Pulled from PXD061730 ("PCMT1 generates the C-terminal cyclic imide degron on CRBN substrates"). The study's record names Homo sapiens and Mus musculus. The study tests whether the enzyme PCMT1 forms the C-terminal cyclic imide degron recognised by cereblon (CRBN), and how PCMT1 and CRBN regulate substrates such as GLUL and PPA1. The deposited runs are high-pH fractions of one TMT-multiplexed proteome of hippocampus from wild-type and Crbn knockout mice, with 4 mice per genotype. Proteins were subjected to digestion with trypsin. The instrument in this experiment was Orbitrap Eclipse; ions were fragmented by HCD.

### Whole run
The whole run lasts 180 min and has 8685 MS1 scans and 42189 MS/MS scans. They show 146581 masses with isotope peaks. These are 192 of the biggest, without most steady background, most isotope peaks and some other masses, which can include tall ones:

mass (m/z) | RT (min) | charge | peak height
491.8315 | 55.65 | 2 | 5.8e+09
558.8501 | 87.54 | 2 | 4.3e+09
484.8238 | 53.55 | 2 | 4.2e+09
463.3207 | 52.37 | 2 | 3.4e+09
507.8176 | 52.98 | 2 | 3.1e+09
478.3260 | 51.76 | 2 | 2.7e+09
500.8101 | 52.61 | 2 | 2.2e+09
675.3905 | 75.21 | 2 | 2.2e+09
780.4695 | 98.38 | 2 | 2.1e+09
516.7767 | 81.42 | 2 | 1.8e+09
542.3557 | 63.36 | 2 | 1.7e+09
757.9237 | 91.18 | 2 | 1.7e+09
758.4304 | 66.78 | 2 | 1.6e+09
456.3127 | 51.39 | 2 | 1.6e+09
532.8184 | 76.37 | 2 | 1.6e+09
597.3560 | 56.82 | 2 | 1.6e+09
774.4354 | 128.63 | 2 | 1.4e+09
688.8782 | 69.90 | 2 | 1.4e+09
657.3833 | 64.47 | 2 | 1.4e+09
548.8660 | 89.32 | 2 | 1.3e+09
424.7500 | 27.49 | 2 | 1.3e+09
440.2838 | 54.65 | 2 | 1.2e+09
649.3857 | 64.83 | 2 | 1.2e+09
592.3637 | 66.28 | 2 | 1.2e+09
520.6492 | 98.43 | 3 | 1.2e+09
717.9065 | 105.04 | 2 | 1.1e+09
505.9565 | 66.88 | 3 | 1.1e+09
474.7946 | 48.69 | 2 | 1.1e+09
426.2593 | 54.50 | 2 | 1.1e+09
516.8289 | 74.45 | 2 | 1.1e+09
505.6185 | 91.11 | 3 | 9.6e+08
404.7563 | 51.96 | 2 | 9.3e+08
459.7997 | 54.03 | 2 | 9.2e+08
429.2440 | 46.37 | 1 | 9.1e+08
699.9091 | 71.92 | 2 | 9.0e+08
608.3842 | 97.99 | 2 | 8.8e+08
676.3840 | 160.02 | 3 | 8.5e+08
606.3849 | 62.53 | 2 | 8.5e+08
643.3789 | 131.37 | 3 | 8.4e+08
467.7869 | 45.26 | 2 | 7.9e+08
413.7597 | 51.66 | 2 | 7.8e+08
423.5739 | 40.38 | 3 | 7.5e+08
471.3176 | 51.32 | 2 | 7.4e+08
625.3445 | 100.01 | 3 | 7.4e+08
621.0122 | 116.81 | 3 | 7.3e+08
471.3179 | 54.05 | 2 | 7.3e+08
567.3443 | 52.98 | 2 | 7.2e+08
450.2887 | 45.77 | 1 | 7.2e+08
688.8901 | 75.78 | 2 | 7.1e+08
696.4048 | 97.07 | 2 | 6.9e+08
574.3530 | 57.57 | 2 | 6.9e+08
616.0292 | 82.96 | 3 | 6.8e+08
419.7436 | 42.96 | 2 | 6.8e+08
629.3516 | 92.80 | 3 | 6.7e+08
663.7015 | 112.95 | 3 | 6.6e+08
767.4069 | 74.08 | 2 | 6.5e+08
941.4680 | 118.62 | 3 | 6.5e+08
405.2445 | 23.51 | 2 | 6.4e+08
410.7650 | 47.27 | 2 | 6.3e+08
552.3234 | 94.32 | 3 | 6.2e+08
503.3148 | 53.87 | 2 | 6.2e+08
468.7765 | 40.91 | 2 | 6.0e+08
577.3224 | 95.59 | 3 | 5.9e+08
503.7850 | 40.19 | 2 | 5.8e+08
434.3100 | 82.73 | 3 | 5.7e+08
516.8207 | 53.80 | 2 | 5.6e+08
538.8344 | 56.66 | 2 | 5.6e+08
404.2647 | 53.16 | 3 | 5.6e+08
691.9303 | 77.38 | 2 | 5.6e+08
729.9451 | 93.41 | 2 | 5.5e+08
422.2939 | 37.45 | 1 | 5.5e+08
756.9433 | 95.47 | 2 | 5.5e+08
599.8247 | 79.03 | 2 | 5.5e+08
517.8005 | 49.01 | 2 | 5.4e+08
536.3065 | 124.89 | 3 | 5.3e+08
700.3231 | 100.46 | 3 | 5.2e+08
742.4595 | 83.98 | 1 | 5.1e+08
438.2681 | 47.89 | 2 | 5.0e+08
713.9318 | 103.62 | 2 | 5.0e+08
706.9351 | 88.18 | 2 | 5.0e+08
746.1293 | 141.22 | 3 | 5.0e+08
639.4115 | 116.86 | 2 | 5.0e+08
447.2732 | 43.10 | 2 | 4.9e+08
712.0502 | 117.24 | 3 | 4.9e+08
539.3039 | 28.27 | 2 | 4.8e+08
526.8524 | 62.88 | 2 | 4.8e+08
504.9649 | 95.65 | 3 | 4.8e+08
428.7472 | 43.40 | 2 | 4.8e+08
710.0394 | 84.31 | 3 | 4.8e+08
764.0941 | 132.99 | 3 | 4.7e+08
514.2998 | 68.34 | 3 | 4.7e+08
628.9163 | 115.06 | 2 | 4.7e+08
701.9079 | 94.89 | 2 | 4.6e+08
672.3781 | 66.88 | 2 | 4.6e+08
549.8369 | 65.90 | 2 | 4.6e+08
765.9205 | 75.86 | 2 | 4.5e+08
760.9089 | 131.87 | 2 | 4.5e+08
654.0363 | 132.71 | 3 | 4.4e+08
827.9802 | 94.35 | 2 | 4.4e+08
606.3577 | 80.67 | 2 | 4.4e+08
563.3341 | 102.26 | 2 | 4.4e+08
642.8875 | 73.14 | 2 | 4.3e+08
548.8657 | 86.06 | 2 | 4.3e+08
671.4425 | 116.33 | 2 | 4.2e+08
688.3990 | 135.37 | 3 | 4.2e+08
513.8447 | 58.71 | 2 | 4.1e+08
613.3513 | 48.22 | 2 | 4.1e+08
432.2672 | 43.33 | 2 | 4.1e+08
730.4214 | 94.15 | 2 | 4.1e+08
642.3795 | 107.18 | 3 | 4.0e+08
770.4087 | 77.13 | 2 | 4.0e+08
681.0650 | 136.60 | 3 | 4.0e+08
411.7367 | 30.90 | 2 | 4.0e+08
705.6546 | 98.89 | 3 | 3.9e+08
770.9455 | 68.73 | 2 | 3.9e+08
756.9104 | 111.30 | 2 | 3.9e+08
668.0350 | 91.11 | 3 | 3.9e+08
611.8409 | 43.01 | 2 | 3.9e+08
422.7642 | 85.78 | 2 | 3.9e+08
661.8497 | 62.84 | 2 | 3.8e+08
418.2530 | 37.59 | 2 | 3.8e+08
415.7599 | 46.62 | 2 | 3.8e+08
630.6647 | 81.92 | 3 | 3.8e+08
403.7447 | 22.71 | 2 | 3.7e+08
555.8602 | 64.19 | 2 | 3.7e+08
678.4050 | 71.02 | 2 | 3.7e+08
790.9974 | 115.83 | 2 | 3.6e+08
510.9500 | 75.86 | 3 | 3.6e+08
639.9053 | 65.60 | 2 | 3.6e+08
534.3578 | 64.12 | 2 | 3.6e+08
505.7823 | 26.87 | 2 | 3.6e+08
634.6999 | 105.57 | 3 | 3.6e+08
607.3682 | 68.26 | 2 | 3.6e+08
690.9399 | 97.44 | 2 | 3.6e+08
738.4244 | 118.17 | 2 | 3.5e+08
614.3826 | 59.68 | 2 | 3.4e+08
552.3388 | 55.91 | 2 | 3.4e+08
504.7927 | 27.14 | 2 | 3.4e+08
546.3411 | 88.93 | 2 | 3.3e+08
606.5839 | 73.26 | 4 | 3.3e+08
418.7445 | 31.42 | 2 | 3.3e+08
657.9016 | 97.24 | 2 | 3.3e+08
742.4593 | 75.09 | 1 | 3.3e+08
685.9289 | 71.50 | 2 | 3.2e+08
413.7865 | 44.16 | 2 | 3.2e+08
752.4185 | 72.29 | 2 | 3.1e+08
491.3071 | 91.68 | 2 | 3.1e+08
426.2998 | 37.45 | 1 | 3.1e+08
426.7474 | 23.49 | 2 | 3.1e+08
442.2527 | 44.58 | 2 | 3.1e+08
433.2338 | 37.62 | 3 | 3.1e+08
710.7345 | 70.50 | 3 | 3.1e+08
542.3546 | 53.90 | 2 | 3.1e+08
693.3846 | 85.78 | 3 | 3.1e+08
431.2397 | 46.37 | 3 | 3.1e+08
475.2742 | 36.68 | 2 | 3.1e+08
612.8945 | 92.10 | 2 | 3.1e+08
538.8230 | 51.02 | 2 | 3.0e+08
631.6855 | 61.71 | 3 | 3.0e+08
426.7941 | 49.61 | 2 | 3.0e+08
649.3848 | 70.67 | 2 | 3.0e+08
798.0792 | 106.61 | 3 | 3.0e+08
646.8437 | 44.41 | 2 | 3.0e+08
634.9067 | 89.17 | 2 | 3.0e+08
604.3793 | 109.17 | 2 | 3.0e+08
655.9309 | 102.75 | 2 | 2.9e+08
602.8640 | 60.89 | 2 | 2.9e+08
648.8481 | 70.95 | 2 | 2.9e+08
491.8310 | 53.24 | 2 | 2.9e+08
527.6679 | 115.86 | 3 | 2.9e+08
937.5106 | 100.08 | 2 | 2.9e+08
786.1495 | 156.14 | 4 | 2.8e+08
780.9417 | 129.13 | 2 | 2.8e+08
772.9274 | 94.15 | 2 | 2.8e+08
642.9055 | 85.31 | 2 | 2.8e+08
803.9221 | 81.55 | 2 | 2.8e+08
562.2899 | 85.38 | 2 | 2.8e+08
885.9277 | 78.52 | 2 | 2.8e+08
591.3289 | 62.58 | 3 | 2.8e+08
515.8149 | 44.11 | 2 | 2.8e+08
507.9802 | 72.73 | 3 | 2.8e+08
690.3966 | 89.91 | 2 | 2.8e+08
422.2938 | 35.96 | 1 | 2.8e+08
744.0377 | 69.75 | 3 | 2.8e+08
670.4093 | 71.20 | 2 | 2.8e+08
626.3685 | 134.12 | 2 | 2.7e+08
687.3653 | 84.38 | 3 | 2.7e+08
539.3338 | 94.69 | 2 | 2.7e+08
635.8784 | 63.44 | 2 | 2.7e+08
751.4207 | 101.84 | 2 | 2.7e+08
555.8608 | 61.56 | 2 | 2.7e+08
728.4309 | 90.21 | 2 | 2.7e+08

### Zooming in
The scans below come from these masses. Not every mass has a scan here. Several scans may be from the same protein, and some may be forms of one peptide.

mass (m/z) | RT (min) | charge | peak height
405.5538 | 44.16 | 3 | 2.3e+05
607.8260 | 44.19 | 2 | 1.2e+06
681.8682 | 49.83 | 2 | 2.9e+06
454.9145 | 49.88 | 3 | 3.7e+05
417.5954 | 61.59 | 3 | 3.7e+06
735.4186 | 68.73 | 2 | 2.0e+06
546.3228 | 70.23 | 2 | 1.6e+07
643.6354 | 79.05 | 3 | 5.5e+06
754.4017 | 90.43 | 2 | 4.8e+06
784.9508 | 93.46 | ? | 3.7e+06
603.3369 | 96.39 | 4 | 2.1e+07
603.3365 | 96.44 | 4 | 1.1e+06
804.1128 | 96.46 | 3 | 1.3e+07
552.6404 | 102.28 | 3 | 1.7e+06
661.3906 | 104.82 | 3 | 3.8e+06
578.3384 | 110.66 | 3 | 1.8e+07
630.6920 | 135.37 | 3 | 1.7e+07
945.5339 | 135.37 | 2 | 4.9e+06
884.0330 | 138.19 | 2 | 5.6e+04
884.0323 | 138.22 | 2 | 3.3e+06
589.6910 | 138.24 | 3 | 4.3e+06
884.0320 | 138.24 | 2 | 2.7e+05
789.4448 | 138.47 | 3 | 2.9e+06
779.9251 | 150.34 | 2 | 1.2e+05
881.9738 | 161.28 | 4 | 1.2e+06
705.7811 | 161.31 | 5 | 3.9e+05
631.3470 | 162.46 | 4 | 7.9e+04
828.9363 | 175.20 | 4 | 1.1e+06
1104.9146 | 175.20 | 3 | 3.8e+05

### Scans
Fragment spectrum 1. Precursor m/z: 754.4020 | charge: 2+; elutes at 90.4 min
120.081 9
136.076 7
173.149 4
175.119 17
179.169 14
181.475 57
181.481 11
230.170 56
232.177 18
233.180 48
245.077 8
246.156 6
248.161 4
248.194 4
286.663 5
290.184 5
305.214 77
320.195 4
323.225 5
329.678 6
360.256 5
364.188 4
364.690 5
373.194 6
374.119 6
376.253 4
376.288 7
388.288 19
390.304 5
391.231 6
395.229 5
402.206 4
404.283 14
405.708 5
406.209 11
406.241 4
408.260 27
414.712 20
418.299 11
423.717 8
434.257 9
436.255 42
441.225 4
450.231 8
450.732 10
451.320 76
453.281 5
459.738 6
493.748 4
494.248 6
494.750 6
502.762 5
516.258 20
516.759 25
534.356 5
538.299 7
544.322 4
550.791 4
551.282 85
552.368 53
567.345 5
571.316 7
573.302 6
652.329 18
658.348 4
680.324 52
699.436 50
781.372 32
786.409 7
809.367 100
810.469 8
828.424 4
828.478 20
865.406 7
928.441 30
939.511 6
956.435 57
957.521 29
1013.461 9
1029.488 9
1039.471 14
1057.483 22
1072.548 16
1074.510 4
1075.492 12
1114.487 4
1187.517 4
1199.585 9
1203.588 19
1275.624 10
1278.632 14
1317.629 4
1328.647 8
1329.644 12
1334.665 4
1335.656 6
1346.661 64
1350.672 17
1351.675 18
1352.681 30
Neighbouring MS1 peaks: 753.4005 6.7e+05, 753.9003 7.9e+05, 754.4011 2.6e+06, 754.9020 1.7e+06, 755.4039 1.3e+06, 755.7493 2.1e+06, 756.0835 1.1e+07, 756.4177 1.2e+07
Sequences that fit:
#1 [TMTpro]-MDEEFTK[TMTpro] 0.99
Source protein: Eukaryotic translation initiation factor 3 subunit C (Eif3c, Q8R1B4) (or a close relative)
Identified fragments: 120.081 -> Imm-F; 245.077 -> int DE; 305.214 -> tag ion; 374.119 -> int DEE; 408.260 -> a1; 436.255 -> b1; 451.320 -> y1; 534.356 -> y2-H2O; 551.282 -> b2; 552.368 -> y2; 652.329 -> a3; 680.324 -> b3; 699.436 -> y3; 781.372 -> a4; 809.367 -> b4; 810.469 -> y4-H2O; 828.478 -> y4; 928.441 -> a5; 939.511 -> y5-H2O; 956.435 -> b5; 957.521 -> y5; 1029.488 -> a6; 1039.471 -> b6-H2O; 1057.483 -> b6; 1072.548 -> y6

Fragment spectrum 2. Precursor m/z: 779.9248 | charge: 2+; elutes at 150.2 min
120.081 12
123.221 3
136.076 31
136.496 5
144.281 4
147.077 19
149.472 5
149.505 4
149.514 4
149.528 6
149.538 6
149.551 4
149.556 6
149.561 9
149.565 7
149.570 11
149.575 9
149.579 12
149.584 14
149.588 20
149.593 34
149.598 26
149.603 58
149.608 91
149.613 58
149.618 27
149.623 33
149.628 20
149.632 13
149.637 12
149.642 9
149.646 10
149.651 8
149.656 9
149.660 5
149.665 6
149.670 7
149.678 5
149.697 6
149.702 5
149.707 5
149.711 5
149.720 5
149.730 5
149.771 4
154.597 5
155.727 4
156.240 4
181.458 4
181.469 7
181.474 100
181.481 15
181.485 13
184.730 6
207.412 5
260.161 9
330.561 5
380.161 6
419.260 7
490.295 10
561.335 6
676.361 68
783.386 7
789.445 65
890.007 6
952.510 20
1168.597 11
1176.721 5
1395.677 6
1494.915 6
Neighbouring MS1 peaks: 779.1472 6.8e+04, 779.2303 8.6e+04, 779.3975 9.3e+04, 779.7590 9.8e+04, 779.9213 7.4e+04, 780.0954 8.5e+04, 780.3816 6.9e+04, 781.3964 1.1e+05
Sequences that fit:
#1 [TMTpro]-NAADLYFSLLQ 0.99
Source protein: BRO1 domain-containing protein BROX (Brox, Q8K2Q7)
Identified fragments: 120.081 -> Imm-F; 136.076 -> Imm-Y; 147.077 -> y1; 260.161 -> y2; 419.260 -> b1; 490.295 -> b2; 561.335 -> b3; 676.361 -> b4; 789.445 -> b5; 952.510 -> b6; 1168.597 -> b8-H2O

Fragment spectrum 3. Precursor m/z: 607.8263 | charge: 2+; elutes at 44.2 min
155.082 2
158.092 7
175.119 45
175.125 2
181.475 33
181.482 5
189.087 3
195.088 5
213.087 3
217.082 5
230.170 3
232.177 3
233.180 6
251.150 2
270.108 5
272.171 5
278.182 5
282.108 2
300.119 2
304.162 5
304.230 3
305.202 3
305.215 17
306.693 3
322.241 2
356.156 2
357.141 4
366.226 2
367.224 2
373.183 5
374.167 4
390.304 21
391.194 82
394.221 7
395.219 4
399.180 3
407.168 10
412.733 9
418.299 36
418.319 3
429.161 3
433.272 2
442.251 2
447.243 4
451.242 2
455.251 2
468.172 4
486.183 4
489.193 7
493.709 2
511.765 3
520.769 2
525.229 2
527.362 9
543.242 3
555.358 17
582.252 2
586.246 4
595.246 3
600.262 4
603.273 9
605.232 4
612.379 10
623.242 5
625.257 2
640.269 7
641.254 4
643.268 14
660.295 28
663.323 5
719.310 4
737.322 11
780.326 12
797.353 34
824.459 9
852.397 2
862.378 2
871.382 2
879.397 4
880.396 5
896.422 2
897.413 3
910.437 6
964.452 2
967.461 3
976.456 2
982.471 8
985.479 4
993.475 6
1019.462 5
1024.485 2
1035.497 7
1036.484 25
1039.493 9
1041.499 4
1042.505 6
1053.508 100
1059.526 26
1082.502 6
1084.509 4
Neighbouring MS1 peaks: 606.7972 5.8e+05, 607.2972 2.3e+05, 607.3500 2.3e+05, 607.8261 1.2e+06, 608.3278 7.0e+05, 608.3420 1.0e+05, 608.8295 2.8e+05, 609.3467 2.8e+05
Sequences that fit:
#1 [TMTpro]-LHGPDSER 0.99
Source protein: Protein kinase C and casein kinase II substrate protein 3 (Pacsin3, Q99JB8)
Identified fragments: 155.082 -> int GP; 158.092 -> y1-NH3; 175.119 -> y1; 189.087 -> int SE-CO; 195.088 -> int HG; 213.087 -> int PD; 217.082 -> int SE; 270.108 -> int GPD; 282.108 -> int PDS-H2O; 300.119 -> int PDS; 304.162 -> y2; 305.215 -> tag ion; 357.141 -> int GPDS; 373.183 -> y3-H2O; 374.167 -> y3-NH3; 390.304 -> a1; 391.194 -> y3; 399.180 -> y7^2+; 407.168 -> int HGPD; 412.733 -> b5^2+; 418.299 -> b1; 429.161 -> int PDSE; 447.243 -> b6-H2O^2+; 489.193 -> y4-NH3; 511.765 -> b7-H2O^2+; 520.769 -> b7^2+; 527.362 -> a2; 555.358 -> b2; 586.246 -> y5-NH3; 603.273 -> y5; 612.379 -> b3; 643.268 -> y6-NH3; 660.295 -> y6; 780.326 -> y7-NH3; 797.353 -> y7; 824.459 -> b5

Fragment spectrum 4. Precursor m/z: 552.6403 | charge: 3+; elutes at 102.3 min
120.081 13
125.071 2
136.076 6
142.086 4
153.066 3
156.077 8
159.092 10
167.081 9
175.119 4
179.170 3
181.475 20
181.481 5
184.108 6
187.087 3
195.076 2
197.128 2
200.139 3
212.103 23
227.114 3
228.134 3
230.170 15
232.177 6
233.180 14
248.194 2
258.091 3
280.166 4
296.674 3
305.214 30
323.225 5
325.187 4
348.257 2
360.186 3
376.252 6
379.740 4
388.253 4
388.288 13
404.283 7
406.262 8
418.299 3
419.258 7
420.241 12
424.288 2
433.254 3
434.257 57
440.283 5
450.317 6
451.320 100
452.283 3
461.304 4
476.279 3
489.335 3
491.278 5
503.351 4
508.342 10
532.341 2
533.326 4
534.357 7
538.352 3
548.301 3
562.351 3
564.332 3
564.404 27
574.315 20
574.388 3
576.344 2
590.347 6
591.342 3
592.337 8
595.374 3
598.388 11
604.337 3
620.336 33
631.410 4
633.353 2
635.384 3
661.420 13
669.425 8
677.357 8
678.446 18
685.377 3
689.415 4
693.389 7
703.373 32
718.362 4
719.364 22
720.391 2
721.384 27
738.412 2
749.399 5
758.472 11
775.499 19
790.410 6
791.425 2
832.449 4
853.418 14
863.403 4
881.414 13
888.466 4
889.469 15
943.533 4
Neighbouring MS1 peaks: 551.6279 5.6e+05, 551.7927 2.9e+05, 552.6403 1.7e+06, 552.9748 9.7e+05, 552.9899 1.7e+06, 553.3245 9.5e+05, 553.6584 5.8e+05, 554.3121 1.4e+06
Sequences that fit:
#1 [TMTpro]-EWTC[Carbamidomethyl]PNLK[TMTpro] 0.99
Source protein: Constitutive coactivator of PPAR-gamma-like protein 2 (Fam120c, Q8C3F2) (or a close relative)
Identified fragments: 159.092 -> Imm-W; 184.108 -> int PN-CO; 200.139 -> int NL-CO; 212.103 -> int PN; 228.134 -> int NL; 258.091 -> int C[Carbamidomethyl]P; 305.214 -> tag ion; 325.187 -> int PNL; 379.740 -> y4-NH3^2+; 388.253 -> y4^2+; 406.262 -> a1; 434.257 -> b1; 451.320 -> y1; 564.404 -> y2; 592.337 -> a2; 620.336 -> b2; 661.420 -> y3-NH3; 678.446 -> y3; 693.389 -> a3; 703.373 -> b3-H2O; 721.384 -> b3; 758.472 -> y4-NH3; 775.499 -> y4; 853.418 -> a4; 863.403 -> b4-H2O; 881.414 -> b4

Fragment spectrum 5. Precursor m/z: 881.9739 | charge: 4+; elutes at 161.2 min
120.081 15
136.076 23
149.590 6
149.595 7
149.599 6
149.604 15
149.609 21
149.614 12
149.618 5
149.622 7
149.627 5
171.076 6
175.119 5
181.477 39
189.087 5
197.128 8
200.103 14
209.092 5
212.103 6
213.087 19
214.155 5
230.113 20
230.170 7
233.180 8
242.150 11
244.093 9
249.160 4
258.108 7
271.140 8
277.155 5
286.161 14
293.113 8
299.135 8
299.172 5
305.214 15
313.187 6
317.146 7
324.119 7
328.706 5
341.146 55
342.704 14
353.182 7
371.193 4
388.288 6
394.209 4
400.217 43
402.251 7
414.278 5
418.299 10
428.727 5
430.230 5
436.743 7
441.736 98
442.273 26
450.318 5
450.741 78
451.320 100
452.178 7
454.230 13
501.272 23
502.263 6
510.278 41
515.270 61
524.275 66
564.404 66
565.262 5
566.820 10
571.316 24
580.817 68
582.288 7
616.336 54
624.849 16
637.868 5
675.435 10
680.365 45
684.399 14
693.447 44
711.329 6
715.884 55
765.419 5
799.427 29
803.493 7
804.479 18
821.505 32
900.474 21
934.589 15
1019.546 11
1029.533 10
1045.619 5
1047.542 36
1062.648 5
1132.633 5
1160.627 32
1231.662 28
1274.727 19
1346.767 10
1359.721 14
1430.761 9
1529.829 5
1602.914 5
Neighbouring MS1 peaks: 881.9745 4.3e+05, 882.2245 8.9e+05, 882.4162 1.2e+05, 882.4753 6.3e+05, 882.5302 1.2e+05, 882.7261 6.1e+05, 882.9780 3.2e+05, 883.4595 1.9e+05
Sequences that fit:
#1 [TMTpro]-HELDTFLAQAVSTQLYEPDQLQELK[TMTpro] 0.99
Source protein: Constitutive coactivator of PPAR-gamma-like protein 2 (Fam120c, Q8C3F2)
Identified fragments: 120.081 -> Imm-F; 136.076 -> Imm-Y; 171.076 -> int ST-H2O; 189.087 -> int ST; 200.103 -> int AQ; 212.103 -> int TQ-H2O; 213.087 -> int PD; 214.155 -> int QL-CO; 230.113 -> int TQ; 242.150 -> int QL; 244.093 -> int DQ; 258.108 -> int QE; 271.140 -> int AQA; 277.155 -> b2-H2O^2+; 286.161 -> b2^2+; 293.113 -> int YE; 299.135 -> int STQ-H2O; 299.172 -> int QAV; 305.214 -> tag ion; 313.187 -> int LAQ; 317.146 -> int STQ; 341.146 -> int PDQ; 342.704 -> b3^2+; 353.182 -> int LQE-H2O; 371.193 -> int LQE; 400.217 -> b4^2+; 402.251 -> y4-H2O^2+; 414.278 -> a1; 430.230 -> int STQL; 441.736 -> b5-H2O^2+; 442.273 -> b1; 450.741 -> b5^2+; 451.320 -> y1; 454.230 -> int PDQL; 515.270 -> b6-H2O^2+; 524.275 -> b6^2+; 564.404 -> y2; 571.316 -> b2; 580.817 -> b7^2+; 582.288 -> int PDQLQ; 616.336 -> b8^2+; 637.868 -> y8^2+; 675.435 -> y3-H2O; 680.365 -> b9^2+; 684.399 -> b3; 693.447 -> y3; 711.329 -> int PDQLQE; 715.884 -> b10^2+; 765.419 -> b11^2+; 799.427 -> b4; 803.493 -> y4-H2O; 804.479 -> y4-NH3; 821.505 -> y4; 900.474 -> b5; 934.589 -> y5; 1019.546 -> a6; 1029.533 -> b6-H2O; 1045.619 -> y6-NH3; 1047.542 -> b6; 1062.648 -> y6; 1132.633 -> a7; 1160.627 -> b7; 1231.662 -> b8; 1274.727 -> y8; 1359.721 -> b9; 1430.761 -> b10; 1529.829 -> b11

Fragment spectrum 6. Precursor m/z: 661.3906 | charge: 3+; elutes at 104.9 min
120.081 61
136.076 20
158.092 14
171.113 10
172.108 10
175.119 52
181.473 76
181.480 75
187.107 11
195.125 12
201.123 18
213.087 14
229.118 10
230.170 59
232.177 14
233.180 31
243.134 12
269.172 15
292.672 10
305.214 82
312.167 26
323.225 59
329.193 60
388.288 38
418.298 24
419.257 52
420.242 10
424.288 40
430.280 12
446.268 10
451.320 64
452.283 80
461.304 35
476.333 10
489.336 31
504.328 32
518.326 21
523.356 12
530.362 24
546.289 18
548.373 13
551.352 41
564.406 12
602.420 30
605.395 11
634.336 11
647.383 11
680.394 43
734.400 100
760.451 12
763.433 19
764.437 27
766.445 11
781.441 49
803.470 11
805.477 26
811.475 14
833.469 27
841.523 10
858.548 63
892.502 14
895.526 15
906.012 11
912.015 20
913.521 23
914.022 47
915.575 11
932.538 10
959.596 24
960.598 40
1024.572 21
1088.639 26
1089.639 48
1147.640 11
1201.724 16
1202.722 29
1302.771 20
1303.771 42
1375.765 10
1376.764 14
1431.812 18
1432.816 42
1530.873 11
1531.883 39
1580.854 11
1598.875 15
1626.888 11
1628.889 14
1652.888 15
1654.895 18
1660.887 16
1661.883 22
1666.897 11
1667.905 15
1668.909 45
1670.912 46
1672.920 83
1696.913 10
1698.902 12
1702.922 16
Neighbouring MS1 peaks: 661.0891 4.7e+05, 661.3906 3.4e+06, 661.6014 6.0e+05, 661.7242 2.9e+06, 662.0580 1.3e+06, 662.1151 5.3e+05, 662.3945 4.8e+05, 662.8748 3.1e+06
Sequences that fit:
#1 [TMTpro]-FVETIETPK[TMTpro]PGR 0.99
Source protein: Zinc transporter ZIP6 (Slc39a6, Q8C145)
Identified fragments: 120.081 -> Imm-F; 158.092 -> y1-NH3; 175.119 -> y1; 305.214 -> tag ion; 312.167 -> y3-NH3; 329.193 -> y3; 424.288 -> a1; 452.283 -> b1; 523.356 -> a2; 551.352 -> b2; 680.394 -> b3; 760.451 -> int ETPK[TMTpro]; 763.433 -> b4-H2O; 781.441 -> b4; 841.523 -> y5-NH3; 858.548 -> y5; 895.526 -> b11-H2O^2+; 959.596 -> y6; 1088.639 -> y7; 1201.724 -> y8; 1302.771 -> y9; 1431.812 -> y10; 1530.873 -> y11

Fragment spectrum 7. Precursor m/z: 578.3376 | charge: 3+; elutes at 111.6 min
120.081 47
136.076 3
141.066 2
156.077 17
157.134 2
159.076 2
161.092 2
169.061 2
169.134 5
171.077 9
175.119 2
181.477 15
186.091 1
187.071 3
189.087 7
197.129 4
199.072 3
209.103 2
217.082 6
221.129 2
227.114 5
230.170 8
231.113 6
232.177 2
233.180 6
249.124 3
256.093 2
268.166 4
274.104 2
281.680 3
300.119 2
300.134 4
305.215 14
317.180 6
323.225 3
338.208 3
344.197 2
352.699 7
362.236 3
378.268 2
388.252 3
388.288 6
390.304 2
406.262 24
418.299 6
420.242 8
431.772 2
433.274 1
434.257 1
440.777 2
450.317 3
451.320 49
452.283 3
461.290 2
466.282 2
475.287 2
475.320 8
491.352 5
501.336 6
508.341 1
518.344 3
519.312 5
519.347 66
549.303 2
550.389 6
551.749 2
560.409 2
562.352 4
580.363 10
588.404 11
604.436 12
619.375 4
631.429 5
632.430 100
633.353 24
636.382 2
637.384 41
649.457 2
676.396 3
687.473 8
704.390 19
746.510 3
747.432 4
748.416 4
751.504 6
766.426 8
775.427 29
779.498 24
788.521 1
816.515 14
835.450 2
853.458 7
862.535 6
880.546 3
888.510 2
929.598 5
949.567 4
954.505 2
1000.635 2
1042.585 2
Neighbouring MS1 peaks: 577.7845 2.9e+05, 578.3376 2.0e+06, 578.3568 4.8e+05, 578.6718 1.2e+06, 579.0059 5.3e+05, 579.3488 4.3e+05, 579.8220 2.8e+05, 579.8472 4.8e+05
Sequences that fit:
#1 [TMTpro]-TLLFTSEGEK[TMTpro] 0.99
Source protein: Carbonic anhydrase 5B, mitochondrial (Ca5b, Q9QZA0)
Identified fragments: 120.081 -> Imm-F; 159.076 -> int EG-CO; 161.092 -> int TS-CO; 169.061 -> int EG-H2O; 171.077 -> int TS-H2O; 187.071 -> int EG; 189.087 -> int TS; 199.072 -> int SE-H2O; 217.082 -> int SE; 221.129 -> int FT-CO; 231.113 -> int FT-H2O; 249.124 -> int FT; 256.093 -> int SEG-H2O; 274.104 -> int SEG; 281.680 -> y2-H2O^2+; 305.215 -> tag ion; 378.268 -> a1; 406.262 -> b1; 451.320 -> y1; 491.352 -> a2; 501.336 -> b2-H2O; 519.347 -> b2; 562.352 -> y2-H2O; 580.363 -> y2; 604.436 -> a3; 619.375 -> y3-H2O; 632.430 -> b3; 637.384 -> y3; 748.416 -> y4-H2O; 751.504 -> a4; 766.426 -> y4; 779.498 -> b4; 835.450 -> y5-H2O; 853.458 -> y5; 862.535 -> b5-H2O; 880.546 -> b5; 949.567 -> b6-H2O; 954.505 -> y6

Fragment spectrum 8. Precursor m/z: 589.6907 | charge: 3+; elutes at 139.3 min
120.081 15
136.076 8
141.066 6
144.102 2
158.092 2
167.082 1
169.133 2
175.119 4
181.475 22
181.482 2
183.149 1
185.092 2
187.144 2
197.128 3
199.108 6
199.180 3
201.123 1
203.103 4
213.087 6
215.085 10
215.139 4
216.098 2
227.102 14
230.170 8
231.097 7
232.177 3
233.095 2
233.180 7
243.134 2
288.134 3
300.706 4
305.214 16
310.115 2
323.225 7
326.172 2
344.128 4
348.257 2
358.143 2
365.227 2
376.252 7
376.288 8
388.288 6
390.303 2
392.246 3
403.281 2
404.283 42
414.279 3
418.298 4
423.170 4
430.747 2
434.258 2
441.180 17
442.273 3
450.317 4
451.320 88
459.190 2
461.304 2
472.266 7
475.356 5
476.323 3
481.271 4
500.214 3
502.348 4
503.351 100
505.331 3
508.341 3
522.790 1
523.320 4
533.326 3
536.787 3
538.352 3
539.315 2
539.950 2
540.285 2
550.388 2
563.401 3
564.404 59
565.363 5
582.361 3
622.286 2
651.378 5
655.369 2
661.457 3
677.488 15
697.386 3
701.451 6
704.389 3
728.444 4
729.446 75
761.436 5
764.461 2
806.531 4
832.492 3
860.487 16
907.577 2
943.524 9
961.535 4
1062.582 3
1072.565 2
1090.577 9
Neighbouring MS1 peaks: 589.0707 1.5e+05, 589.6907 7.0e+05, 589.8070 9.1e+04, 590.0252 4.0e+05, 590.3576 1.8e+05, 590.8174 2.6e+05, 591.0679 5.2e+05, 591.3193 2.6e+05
Sequences that fit:
#1 [TMTpro]-VVPEMTEILK[TMTpro] 0.99
Source protein: Electron transfer flavoprotein subunit alpha, mitochondrial (Etfa, Q99LC5)
Identified fragments: 169.133 -> int VP-CO; 197.128 -> int VP; 199.108 -> int PE-CO; 203.103 -> int TE-CO; 213.087 -> int TE-H2O; 215.085 -> int MT-H2O; 215.139 -> int EI-CO; 227.102 -> int PE; 231.097 -> int TE; 233.095 -> int MT; 243.134 -> int EI; 305.214 -> tag ion; 326.172 -> int VPE; 358.143 -> int PEM; 376.288 -> a1; 404.283 -> b1; 451.320 -> y1; 459.190 -> int PEMT; 475.356 -> a2; 503.351 -> b2; 564.404 -> y2; 677.488 -> y3; 701.451 -> a4; 729.446 -> b4; 806.531 -> y4; 832.492 -> a5; 860.487 -> b5; 907.577 -> y5; 943.524 -> b6-H2O; 961.535 -> b6; 1062.582 -> a7; 1072.565 -> b7-H2O; 1090.577 -> b7

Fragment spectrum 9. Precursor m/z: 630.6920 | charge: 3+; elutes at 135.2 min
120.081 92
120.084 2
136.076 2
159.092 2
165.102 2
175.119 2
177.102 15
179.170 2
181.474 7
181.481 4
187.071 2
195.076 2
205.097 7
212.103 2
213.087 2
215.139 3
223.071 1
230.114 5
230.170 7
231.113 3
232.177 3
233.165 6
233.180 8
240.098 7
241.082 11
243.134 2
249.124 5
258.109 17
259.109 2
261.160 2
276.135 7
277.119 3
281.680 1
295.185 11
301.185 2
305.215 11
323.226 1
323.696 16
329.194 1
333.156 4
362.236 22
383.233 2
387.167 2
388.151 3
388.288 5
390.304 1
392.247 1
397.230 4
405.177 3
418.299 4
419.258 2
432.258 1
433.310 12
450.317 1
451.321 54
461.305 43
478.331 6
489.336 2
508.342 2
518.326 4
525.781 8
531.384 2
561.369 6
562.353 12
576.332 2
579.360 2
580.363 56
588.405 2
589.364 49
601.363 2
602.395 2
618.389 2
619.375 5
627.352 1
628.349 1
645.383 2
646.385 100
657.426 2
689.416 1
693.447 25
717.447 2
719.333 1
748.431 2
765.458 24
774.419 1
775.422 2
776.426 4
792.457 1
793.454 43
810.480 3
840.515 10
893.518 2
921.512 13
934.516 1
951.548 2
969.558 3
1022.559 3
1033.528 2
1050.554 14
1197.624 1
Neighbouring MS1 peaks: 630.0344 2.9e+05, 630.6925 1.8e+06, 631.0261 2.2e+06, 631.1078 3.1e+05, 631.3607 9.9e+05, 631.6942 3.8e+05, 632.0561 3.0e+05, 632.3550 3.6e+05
Sequences that fit:
#1 [TMTpro]-GVQGFQEFLEK[TMTpro] 0.99
Source protein: Constitutive coactivator of PPAR-gamma-like protein 2 (Fam120c, Q8C3F2)
Identified fragments: 120.081 -> Imm-F; 177.102 -> int GF-CO; 205.097 -> int GF; 215.139 -> int LE-CO; 230.114 -> int QE-CO; 233.165 -> int FL-CO; 240.098 -> int QE-H2O; 243.134 -> int LE; 249.124 -> int EF-CO; 258.109 -> int QE; 259.109 -> int EF-H2O; 261.160 -> int FL; 276.135 -> int FQ; 277.119 -> int EF; 281.680 -> y2-H2O^2+; 305.215 -> tag ion; 333.156 -> int QGF; 362.236 -> b1; 387.167 -> int FQE-H2O; 405.177 -> int FQE; 433.310 -> a2; 451.321 -> y1; 461.305 -> b2; 561.369 -> a3; 562.353 -> y2-H2O; 580.363 -> y2; 589.364 -> b3; 618.389 -> a4; 646.385 -> b4; 693.447 -> y3; 765.458 -> a5; 776.426 -> b5-NH3; 793.454 -> b5; 840.515 -> y4; 893.518 -> a6; 921.512 -> b6; 951.548 -> y5-H2O; 969.558 -> y5; 1022.559 -> a7; 1033.528 -> b7-NH3; 1050.554 -> b7; 1197.624 -> b8

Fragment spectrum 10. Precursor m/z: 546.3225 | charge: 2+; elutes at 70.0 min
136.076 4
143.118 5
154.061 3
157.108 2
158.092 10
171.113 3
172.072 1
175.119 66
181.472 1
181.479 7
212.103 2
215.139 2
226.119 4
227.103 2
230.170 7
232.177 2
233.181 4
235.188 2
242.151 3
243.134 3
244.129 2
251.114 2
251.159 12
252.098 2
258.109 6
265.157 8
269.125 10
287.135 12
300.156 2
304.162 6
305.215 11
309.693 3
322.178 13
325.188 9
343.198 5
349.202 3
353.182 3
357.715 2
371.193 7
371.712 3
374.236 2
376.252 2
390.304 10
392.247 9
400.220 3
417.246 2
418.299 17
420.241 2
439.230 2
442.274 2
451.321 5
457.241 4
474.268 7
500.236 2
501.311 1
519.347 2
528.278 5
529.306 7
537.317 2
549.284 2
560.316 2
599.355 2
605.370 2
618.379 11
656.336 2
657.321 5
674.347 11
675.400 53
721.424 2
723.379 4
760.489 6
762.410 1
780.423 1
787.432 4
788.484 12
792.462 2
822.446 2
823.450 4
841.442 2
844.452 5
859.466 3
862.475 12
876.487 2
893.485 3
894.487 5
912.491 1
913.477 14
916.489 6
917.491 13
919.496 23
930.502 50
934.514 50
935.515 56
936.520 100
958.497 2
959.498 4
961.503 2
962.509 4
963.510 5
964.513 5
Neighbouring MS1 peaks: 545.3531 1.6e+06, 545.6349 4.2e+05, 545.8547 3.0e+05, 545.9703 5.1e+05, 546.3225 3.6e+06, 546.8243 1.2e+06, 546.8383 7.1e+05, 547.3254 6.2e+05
Sequences that fit:
#1 [TMTpro]-IEAGIER 0.90
Source protein: Guanine nucleotide-binding protein G(I)/G(S)/G(O) subunit gamma-7 (Gng7, Q61016)
Identified fragments: 157.108 -> y1-H2O; 158.092 -> y1-NH3; 175.119 -> y1; 242.151 -> int AGI; 258.109 -> int EAG; 287.135 -> y2-NH3; 300.156 -> int GIE; 304.162 -> y2; 305.215 -> tag ion; 371.193 -> int EAGI; 390.304 -> a1; 400.220 -> y3-NH3; 417.246 -> y3; 418.299 -> b1; 457.241 -> y4-NH3; 474.268 -> y4; 519.347 -> a2; 528.278 -> y5-NH3; 537.317 -> p-H2O^2+; 618.379 -> b3; 656.336 -> y6-H2O; 657.321 -> y6-NH3; 674.347 -> y6; 675.400 -> b4; 760.489 -> a5; 788.484 -> b5

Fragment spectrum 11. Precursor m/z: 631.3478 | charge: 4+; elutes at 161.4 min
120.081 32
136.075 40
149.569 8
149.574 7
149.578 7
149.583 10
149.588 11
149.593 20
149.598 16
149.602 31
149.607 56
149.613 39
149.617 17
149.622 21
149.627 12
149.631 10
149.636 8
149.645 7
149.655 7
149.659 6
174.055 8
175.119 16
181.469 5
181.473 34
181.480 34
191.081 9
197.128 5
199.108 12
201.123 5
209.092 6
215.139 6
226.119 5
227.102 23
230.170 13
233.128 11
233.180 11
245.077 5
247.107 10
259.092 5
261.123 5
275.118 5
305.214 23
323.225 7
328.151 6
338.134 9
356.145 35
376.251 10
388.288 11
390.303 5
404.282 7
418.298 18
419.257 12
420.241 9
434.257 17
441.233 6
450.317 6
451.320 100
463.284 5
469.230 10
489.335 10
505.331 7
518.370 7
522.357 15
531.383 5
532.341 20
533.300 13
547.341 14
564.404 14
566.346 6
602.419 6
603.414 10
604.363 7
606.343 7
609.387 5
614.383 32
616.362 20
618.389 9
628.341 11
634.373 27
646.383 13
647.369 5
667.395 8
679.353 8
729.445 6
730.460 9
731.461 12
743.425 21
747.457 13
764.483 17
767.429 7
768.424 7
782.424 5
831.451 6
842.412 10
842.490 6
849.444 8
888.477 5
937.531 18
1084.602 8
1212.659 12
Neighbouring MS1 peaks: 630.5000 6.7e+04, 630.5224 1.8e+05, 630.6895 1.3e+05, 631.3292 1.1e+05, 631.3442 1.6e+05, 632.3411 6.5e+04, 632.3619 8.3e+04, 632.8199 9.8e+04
Sequences that fit:
#1 [TMTpro]-EISLW[Trp->Kynurenin]FQPEELVEYK[TMTpro] 0.90
Source protein: Nucleoside diphosphate kinase A (Nme1, P15532)
Identified fragments: 120.081 -> Imm-F; 136.075 -> Imm-Y; 305.214 -> tag ion; 338.134 -> int PEE-H2O; 356.145 -> int PEE; 434.257 -> b1; 451.320 -> y1; 469.230 -> int PEEL; 547.341 -> b2; 614.383 -> y2; 616.362 -> b3-H2O; 634.373 -> b3; 729.445 -> b4-H2O; 743.425 -> y3; 747.457 -> b4; 842.490 -> y4; 937.531 -> b5; 1084.602 -> b6; 1212.659 -> b7

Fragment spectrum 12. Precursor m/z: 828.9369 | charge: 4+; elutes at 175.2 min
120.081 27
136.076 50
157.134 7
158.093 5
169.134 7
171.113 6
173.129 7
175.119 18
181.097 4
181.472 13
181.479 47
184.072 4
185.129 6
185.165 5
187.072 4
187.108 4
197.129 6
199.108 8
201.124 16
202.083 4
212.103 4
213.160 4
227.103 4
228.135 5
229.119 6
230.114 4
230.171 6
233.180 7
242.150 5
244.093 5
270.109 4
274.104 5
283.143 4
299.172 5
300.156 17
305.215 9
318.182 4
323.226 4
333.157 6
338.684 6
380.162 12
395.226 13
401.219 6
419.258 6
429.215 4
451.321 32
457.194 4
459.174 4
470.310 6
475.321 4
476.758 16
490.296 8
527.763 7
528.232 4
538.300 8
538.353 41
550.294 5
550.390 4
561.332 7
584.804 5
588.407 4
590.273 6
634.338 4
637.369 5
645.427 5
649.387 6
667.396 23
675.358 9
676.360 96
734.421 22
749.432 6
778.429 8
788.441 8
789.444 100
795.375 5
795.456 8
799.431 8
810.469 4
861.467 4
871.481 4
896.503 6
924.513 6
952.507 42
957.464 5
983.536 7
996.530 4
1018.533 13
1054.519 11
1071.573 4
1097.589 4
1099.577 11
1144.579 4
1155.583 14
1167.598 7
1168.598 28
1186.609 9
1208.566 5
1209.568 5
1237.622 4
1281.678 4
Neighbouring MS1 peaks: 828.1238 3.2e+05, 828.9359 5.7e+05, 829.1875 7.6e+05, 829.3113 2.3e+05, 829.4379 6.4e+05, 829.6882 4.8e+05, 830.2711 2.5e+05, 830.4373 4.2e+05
Compared with scan 2, the neutral mass is about 1753.88 Da heavier. The peaks in common include that scan's b1, b2, b3, b4, b5 and b6.
Sequences that fit:
#1 [TMTpro]-NAADLYFSLLQGFINSVGDSTQESK[TMTpro] 0.99
Source protein: BRO1 domain-containing protein BROX (Brox, Q8K2Q7)
Identified fragments: 120.081 -> Imm-F; 136.076 -> Imm-Y; 173.129 -> int SL-CO; 184.072 -> int NS-H2O; 187.072 -> int AD; 187.108 -> int SV; 201.124 -> int SL; 202.083 -> int NS; 212.103 -> int TQ-H2O; 228.135 -> int IN; 229.119 -> int DL; 230.114 -> int TQ; 242.150 -> int LQ; 299.172 -> int LQG; 300.156 -> int ADL; 305.215 -> tag ion; 318.182 -> int GFI; 333.157 -> int QGF; 419.258 -> b1; 451.321 -> y1; 490.296 -> b2; 538.353 -> y2; 561.332 -> b3; 649.387 -> y3-H2O; 667.396 -> y3; 676.360 -> b4; 778.429 -> y4-NH3; 789.444 -> b5; 795.456 -> y4; 896.503 -> y5; 924.513 -> a6; 952.507 -> b6; 983.536 -> y6; 1099.577 -> b7; 1155.583 -> y8; 1168.598 -> b8-H2O; 1186.609 -> b8; 1237.622 -> y9-NH3; 1281.678 -> b9-H2O

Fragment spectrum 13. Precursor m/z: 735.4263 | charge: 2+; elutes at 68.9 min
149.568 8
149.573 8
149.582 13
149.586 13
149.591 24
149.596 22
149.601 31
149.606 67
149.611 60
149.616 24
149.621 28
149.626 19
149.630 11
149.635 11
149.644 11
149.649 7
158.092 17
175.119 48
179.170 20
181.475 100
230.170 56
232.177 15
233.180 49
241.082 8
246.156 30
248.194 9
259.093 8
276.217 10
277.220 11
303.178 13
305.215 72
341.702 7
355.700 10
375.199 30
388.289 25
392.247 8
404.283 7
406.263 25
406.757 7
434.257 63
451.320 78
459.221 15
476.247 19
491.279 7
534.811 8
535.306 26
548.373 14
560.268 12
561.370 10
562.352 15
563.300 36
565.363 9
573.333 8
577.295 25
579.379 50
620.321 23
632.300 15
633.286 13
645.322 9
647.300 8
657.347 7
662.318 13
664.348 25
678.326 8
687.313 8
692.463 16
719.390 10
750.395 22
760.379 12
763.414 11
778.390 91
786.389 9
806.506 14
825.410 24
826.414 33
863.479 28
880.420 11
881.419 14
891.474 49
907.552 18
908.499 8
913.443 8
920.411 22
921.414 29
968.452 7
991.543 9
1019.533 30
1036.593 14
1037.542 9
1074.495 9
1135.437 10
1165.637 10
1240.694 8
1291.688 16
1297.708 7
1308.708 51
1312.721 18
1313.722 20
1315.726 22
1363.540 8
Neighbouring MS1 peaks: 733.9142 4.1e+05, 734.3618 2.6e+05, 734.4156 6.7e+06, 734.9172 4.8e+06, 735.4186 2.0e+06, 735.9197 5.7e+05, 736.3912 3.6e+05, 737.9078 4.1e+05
Sequences that fit:
#1 [TMTpro]-EETNIQK[TMTpro] 0.99
Source protein: Protein EFR3 homolog B (Efr3b, Q6ZQ18)
Identified fragments: 305.215 -> tag ion; 406.263 -> a1; 434.257 -> b1; 451.320 -> y1; 535.306 -> a2; 561.370 -> y2-H2O; 562.352 -> y2-NH3; 563.300 -> b2; 579.379 -> y2; 664.348 -> b3; 692.463 -> y3; 750.395 -> a4; 760.379 -> b4-H2O; 778.390 -> b4; 806.506 -> y4; 863.479 -> a5; 891.474 -> b5; 907.552 -> y5; 991.543 -> a6; 1019.533 -> b6; 1036.593 -> y6

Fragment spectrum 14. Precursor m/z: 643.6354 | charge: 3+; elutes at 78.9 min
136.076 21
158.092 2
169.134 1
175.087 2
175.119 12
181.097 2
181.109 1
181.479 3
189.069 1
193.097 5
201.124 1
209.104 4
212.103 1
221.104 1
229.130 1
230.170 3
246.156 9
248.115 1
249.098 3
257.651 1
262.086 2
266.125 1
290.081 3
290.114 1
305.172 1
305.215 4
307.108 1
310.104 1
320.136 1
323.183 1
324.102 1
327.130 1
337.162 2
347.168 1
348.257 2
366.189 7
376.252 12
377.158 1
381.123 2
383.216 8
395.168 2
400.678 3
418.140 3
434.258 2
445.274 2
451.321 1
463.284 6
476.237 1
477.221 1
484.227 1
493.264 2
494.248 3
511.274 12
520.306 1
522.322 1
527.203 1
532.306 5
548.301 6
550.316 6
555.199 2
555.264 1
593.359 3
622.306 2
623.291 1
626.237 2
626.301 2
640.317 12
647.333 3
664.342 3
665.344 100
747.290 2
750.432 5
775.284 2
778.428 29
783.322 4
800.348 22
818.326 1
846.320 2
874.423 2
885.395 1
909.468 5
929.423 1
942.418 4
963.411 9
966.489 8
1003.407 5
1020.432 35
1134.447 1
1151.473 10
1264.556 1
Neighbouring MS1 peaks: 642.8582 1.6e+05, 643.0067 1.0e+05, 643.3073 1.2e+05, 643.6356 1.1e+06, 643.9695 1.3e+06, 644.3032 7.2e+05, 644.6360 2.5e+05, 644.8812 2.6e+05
Sequences that fit:
#1 [TMTpro]-ASSDLMGYC[Carbamidomethyl]EQHAR 0.99
Source protein: Guanine nucleotide-binding protein G(I)/G(S)/G(O) subunit gamma-7 (Gng7, Q61016)
Identified fragments: 136.076 -> Imm-Y; 158.092 -> y1-NH3; 175.119 -> y1; 181.109 -> int HA-CO; 189.069 -> int MG; 209.104 -> int HA; 229.130 -> y2-NH3; 246.156 -> y2; 262.086 -> int C[Carbamidomethyl]E-CO; 266.125 -> int QH; 290.081 -> int C[Carbamidomethyl]E; 305.215 -> tag ion; 324.102 -> int YC[Carbamidomethyl]; 337.162 -> int QHA; 348.257 -> a1; 366.189 -> y3-NH3; 376.252 -> b1; 377.158 -> int EQH-H2O; 381.123 -> int GYC[Carbamidomethyl]; 383.216 -> y3; 395.168 -> int EQH; 400.678 -> y6^2+; 418.140 -> int C[Carbamidomethyl]EQ; 445.274 -> b2-H2O; 463.284 -> b2; 493.264 -> y4-H2O; 494.248 -> y4-NH3; 511.274 -> y4; 522.322 -> a3; 532.306 -> b3-H2O; 550.316 -> b3; 555.199 -> int C[Carbamidomethyl]EQH; 622.306 -> y5-H2O; 623.291 -> y5-NH3; 640.317 -> y5; 647.333 -> b4-H2O; 665.344 -> b4; 750.432 -> a5; 778.428 -> b5; 783.322 -> y6-NH3; 800.348 -> y6; 909.468 -> b6; 963.411 -> y7; 966.489 -> b7; 1003.407 -> y8-NH3; 1020.432 -> y8; 1134.447 -> y9-NH3; 1151.473 -> y9; 1264.556 -> y10

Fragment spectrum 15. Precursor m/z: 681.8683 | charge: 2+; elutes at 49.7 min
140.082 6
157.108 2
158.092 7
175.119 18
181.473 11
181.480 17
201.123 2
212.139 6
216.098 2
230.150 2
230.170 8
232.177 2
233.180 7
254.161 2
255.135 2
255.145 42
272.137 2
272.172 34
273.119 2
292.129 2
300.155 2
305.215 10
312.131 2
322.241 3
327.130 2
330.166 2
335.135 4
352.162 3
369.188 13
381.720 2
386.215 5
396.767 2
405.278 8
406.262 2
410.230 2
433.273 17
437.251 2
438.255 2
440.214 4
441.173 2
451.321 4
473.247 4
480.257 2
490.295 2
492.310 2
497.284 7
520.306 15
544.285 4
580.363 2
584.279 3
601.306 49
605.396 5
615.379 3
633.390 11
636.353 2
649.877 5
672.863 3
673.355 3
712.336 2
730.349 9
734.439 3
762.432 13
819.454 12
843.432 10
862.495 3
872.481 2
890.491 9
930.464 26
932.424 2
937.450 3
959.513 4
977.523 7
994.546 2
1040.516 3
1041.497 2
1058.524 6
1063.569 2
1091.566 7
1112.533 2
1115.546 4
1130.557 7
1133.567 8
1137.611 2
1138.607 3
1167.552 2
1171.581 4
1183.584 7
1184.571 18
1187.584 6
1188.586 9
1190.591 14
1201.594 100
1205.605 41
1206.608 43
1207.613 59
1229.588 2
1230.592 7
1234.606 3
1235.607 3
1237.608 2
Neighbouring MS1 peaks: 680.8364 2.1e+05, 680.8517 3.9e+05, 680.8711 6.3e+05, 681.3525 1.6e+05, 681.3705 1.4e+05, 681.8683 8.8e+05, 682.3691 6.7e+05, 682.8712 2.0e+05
Sequences that fit:
#1 [TMTpro]-QSLEGASNPR 0.99
Source protein: A-kinase anchor protein 1, mitochondrial (Akap1, O08715)
Identified fragments: 157.108 -> y1-H2O; 158.092 -> y1-NH3; 175.119 -> y1; 201.123 -> int SL; 216.098 -> int GAS; 254.161 -> y2-H2O; 255.145 -> y2-NH3; 272.172 -> y2; 273.119 -> int ASN; 300.155 -> int LEG; 305.215 -> tag ion; 330.166 -> int SLE; 369.188 -> y3-NH3; 386.215 -> y3; 405.278 -> a1; 433.273 -> b1; 473.247 -> y4; 492.310 -> a2; 520.306 -> b2; 544.285 -> y5; 584.279 -> y6-NH3; 601.306 -> y6; 605.396 -> a3; 615.379 -> b3-H2O; 633.390 -> b3; 672.863 -> p-H2O^2+; 673.355 -> p-NH3^2+; 712.336 -> y7-H2O; 730.349 -> y7; 734.439 -> a4; 762.432 -> b4; 819.454 -> b5; 843.432 -> y8; 862.495 -> a6; 872.481 -> b6-H2O; 890.491 -> b6; 930.464 -> y9; 959.513 -> b7-H2O; 977.523 -> b7; 1063.569 -> a8; 1091.566 -> b8

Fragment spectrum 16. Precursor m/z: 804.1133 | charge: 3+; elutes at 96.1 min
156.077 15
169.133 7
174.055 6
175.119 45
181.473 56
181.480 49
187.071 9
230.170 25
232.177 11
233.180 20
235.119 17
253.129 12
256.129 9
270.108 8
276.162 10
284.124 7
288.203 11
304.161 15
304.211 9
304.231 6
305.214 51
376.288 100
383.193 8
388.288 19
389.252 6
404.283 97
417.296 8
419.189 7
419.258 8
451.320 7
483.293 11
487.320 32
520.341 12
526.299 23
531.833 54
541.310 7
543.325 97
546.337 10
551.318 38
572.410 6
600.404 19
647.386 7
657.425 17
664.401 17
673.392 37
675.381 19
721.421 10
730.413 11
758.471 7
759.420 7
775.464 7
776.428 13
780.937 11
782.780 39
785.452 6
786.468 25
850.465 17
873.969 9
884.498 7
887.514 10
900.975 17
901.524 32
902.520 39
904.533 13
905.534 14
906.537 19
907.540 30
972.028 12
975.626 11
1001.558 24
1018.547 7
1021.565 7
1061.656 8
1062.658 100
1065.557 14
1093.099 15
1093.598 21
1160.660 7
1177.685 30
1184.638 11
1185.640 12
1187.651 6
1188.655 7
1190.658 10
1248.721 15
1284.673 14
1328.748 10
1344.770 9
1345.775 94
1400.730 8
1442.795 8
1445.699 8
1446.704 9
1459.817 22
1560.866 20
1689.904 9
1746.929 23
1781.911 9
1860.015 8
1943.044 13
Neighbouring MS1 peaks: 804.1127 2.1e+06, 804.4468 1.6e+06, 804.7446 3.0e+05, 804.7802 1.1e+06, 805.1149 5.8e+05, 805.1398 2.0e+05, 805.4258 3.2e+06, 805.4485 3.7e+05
Sequences that fit:
#1 [TMTpro]-VM[Oxidation]LGETNPADSK[TMTpro]PGTIR 0.99
Source protein: Nucleoside diphosphate kinase A (Nme1, P15532) (or a close relative)
Identified fragments: 175.119 -> y1; 187.071 -> int GE; 256.129 -> int PGT; 284.124 -> int PAD; 288.203 -> y2; 305.214 -> tag ion; 376.288 -> a1; 389.252 -> y3; 404.283 -> b1; 487.320 -> b2-CH4SO; 520.341 -> int SK[TMTpro]; 526.299 -> y5-NH3; 531.833 -> y7^2+; 543.325 -> y5; 551.318 -> b2; 600.404 -> b3-CH4SO; 657.425 -> b4-CH4SO; 664.401 -> b3; 673.392 -> y10^2+; 721.421 -> b4; 730.413 -> y11^2+; 780.937 -> y12^2+; 782.780 -> p-CH4SO^3+; 786.468 -> b5-CH4SO; 850.465 -> b5; 873.969 -> y14^2+; 887.514 -> b6-CH4SO; 975.626 -> y6; 1001.558 -> b7-CH4SO; 1062.658 -> y7; 1065.557 -> b7; 1160.660 -> y8-NH3; 1177.685 -> y8; 1248.721 -> y9; 1284.673 -> b10-CH4SO; 1328.748 -> y10-NH3; 1345.775 -> y10; 1442.795 -> y11-NH3; 1459.817 -> y11; 1560.866 -> y12; 1689.904 -> y13; 1746.929 -> y14; 1860.015 -> y15; 1943.044 -> y16-CH4SO

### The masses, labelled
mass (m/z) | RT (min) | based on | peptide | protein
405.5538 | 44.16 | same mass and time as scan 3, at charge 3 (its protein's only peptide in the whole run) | [TMTpro]-LHGPDSER | Pacsin3 (rests on one peptide)
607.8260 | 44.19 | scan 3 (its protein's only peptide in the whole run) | [TMTpro]-LHGPDSER | Pacsin3 (rests on one peptide)
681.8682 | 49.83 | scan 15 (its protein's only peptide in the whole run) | [TMTpro]-QSLEGASNPR | Akap1 (rests on one peptide)
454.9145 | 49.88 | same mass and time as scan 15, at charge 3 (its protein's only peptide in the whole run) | [TMTpro]-QSLEGASNPR | Akap1 (rests on one peptide)
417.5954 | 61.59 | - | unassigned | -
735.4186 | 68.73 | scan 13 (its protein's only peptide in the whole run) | [TMTpro]-EETNIQK[TMTpro] | Efr3b (rests on one peptide)
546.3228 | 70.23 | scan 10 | [TMTpro]-IEAGIER | Gng7
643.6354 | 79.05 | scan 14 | [TMTpro]-ASSDLMGYC[Carbamidomethyl]EQHAR | Gng7
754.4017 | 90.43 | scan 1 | [TMTpro]-MDEEFTK[TMTpro] | Eif3c (or a close relative)
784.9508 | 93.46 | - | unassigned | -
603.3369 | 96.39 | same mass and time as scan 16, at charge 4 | [TMTpro]-VM[Oxidation]LGETNPADSK[TMTpro]PGTIR | Nme1 (or a close relative)
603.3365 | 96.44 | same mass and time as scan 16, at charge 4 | [TMTpro]-VM[Oxidation]LGETNPADSK[TMTpro]PGTIR | Nme1 (or a close relative)
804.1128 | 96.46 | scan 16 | [TMTpro]-VM[Oxidation]LGETNPADSK[TMTpro]PGTIR | Nme1 (or a close relative)
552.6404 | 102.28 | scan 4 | [TMTpro]-EWTC[Carbamidomethyl]PNLK[TMTpro] | Fam120c (or a close relative)
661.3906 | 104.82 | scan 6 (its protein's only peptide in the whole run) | [TMTpro]-FVETIETPK[TMTpro]PGR | Slc39a6 (rests on one peptide)
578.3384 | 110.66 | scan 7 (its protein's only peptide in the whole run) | [TMTpro]-TLLFTSEGEK[TMTpro] | Ca5b (rests on one peptide)
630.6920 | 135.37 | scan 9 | [TMTpro]-GVQGFQEFLEK[TMTpro] | Fam120c
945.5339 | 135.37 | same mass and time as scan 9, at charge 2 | [TMTpro]-GVQGFQEFLEK[TMTpro] | Fam120c
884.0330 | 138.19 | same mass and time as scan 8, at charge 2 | [TMTpro]-VVPEMTEILK[TMTpro] | Etfa
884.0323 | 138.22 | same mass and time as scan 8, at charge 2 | [TMTpro]-VVPEMTEILK[TMTpro] | Etfa
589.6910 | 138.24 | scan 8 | [TMTpro]-VVPEMTEILK[TMTpro] | Etfa
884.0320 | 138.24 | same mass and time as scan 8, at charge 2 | [TMTpro]-VVPEMTEILK[TMTpro] | Etfa
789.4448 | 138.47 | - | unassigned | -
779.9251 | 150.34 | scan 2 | [TMTpro]-NAADLYFSLLQ | Brox
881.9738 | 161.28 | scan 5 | [TMTpro]-HELDTFLAQAVSTQLYEPDQLQELK[TMTpro] | Fam120c
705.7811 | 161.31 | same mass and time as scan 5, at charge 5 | [TMTpro]-HELDTFLAQAVSTQLYEPDQLQELK[TMTpro] | Fam120c
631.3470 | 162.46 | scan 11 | [TMTpro]-EISLW[Trp->Kynurenin]FQPEELVEYK[TMTpro] | Nme1
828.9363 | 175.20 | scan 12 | [TMTpro]-NAADLYFSLLQGFINSVGDSTQESK[TMTpro] | Brox
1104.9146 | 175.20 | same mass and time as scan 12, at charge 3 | [TMTpro]-NAADLYFSLLQGFINSVGDSTQESK[TMTpro] | Brox

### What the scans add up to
- Scans 2 and 12: 2 peptides of BRO1 domain-containing protein BROX (Brox, Q8K2Q7). These scans cover residues 59-83 of its 411 residues.
- Scans 4, 5 and 9: 3 peptides of Constitutive coactivator of PPAR-gamma-like protein 2 (Fam120c, Q8C3F2). These scans cover residues 2-12, 712-719 and 780-804 of its 1091 residues. 1 of the peptides could also come from a close relative.
- Scans 10 and 14: 2 peptides of Guanine nucleotide-binding protein G(I)/G(S)/G(O) subunit gamma-7 (Gng7, Q61016). These scans cover residues 19-25 and 31-44 of its 68 residues.
- Scans 11 and 16: 2 peptides of Nucleoside diphosphate kinase A (Nme1, P15532). These scans cover residues 89-105 and 129-143 of its 152 residues. 1 of the peptides could also come from a close relative.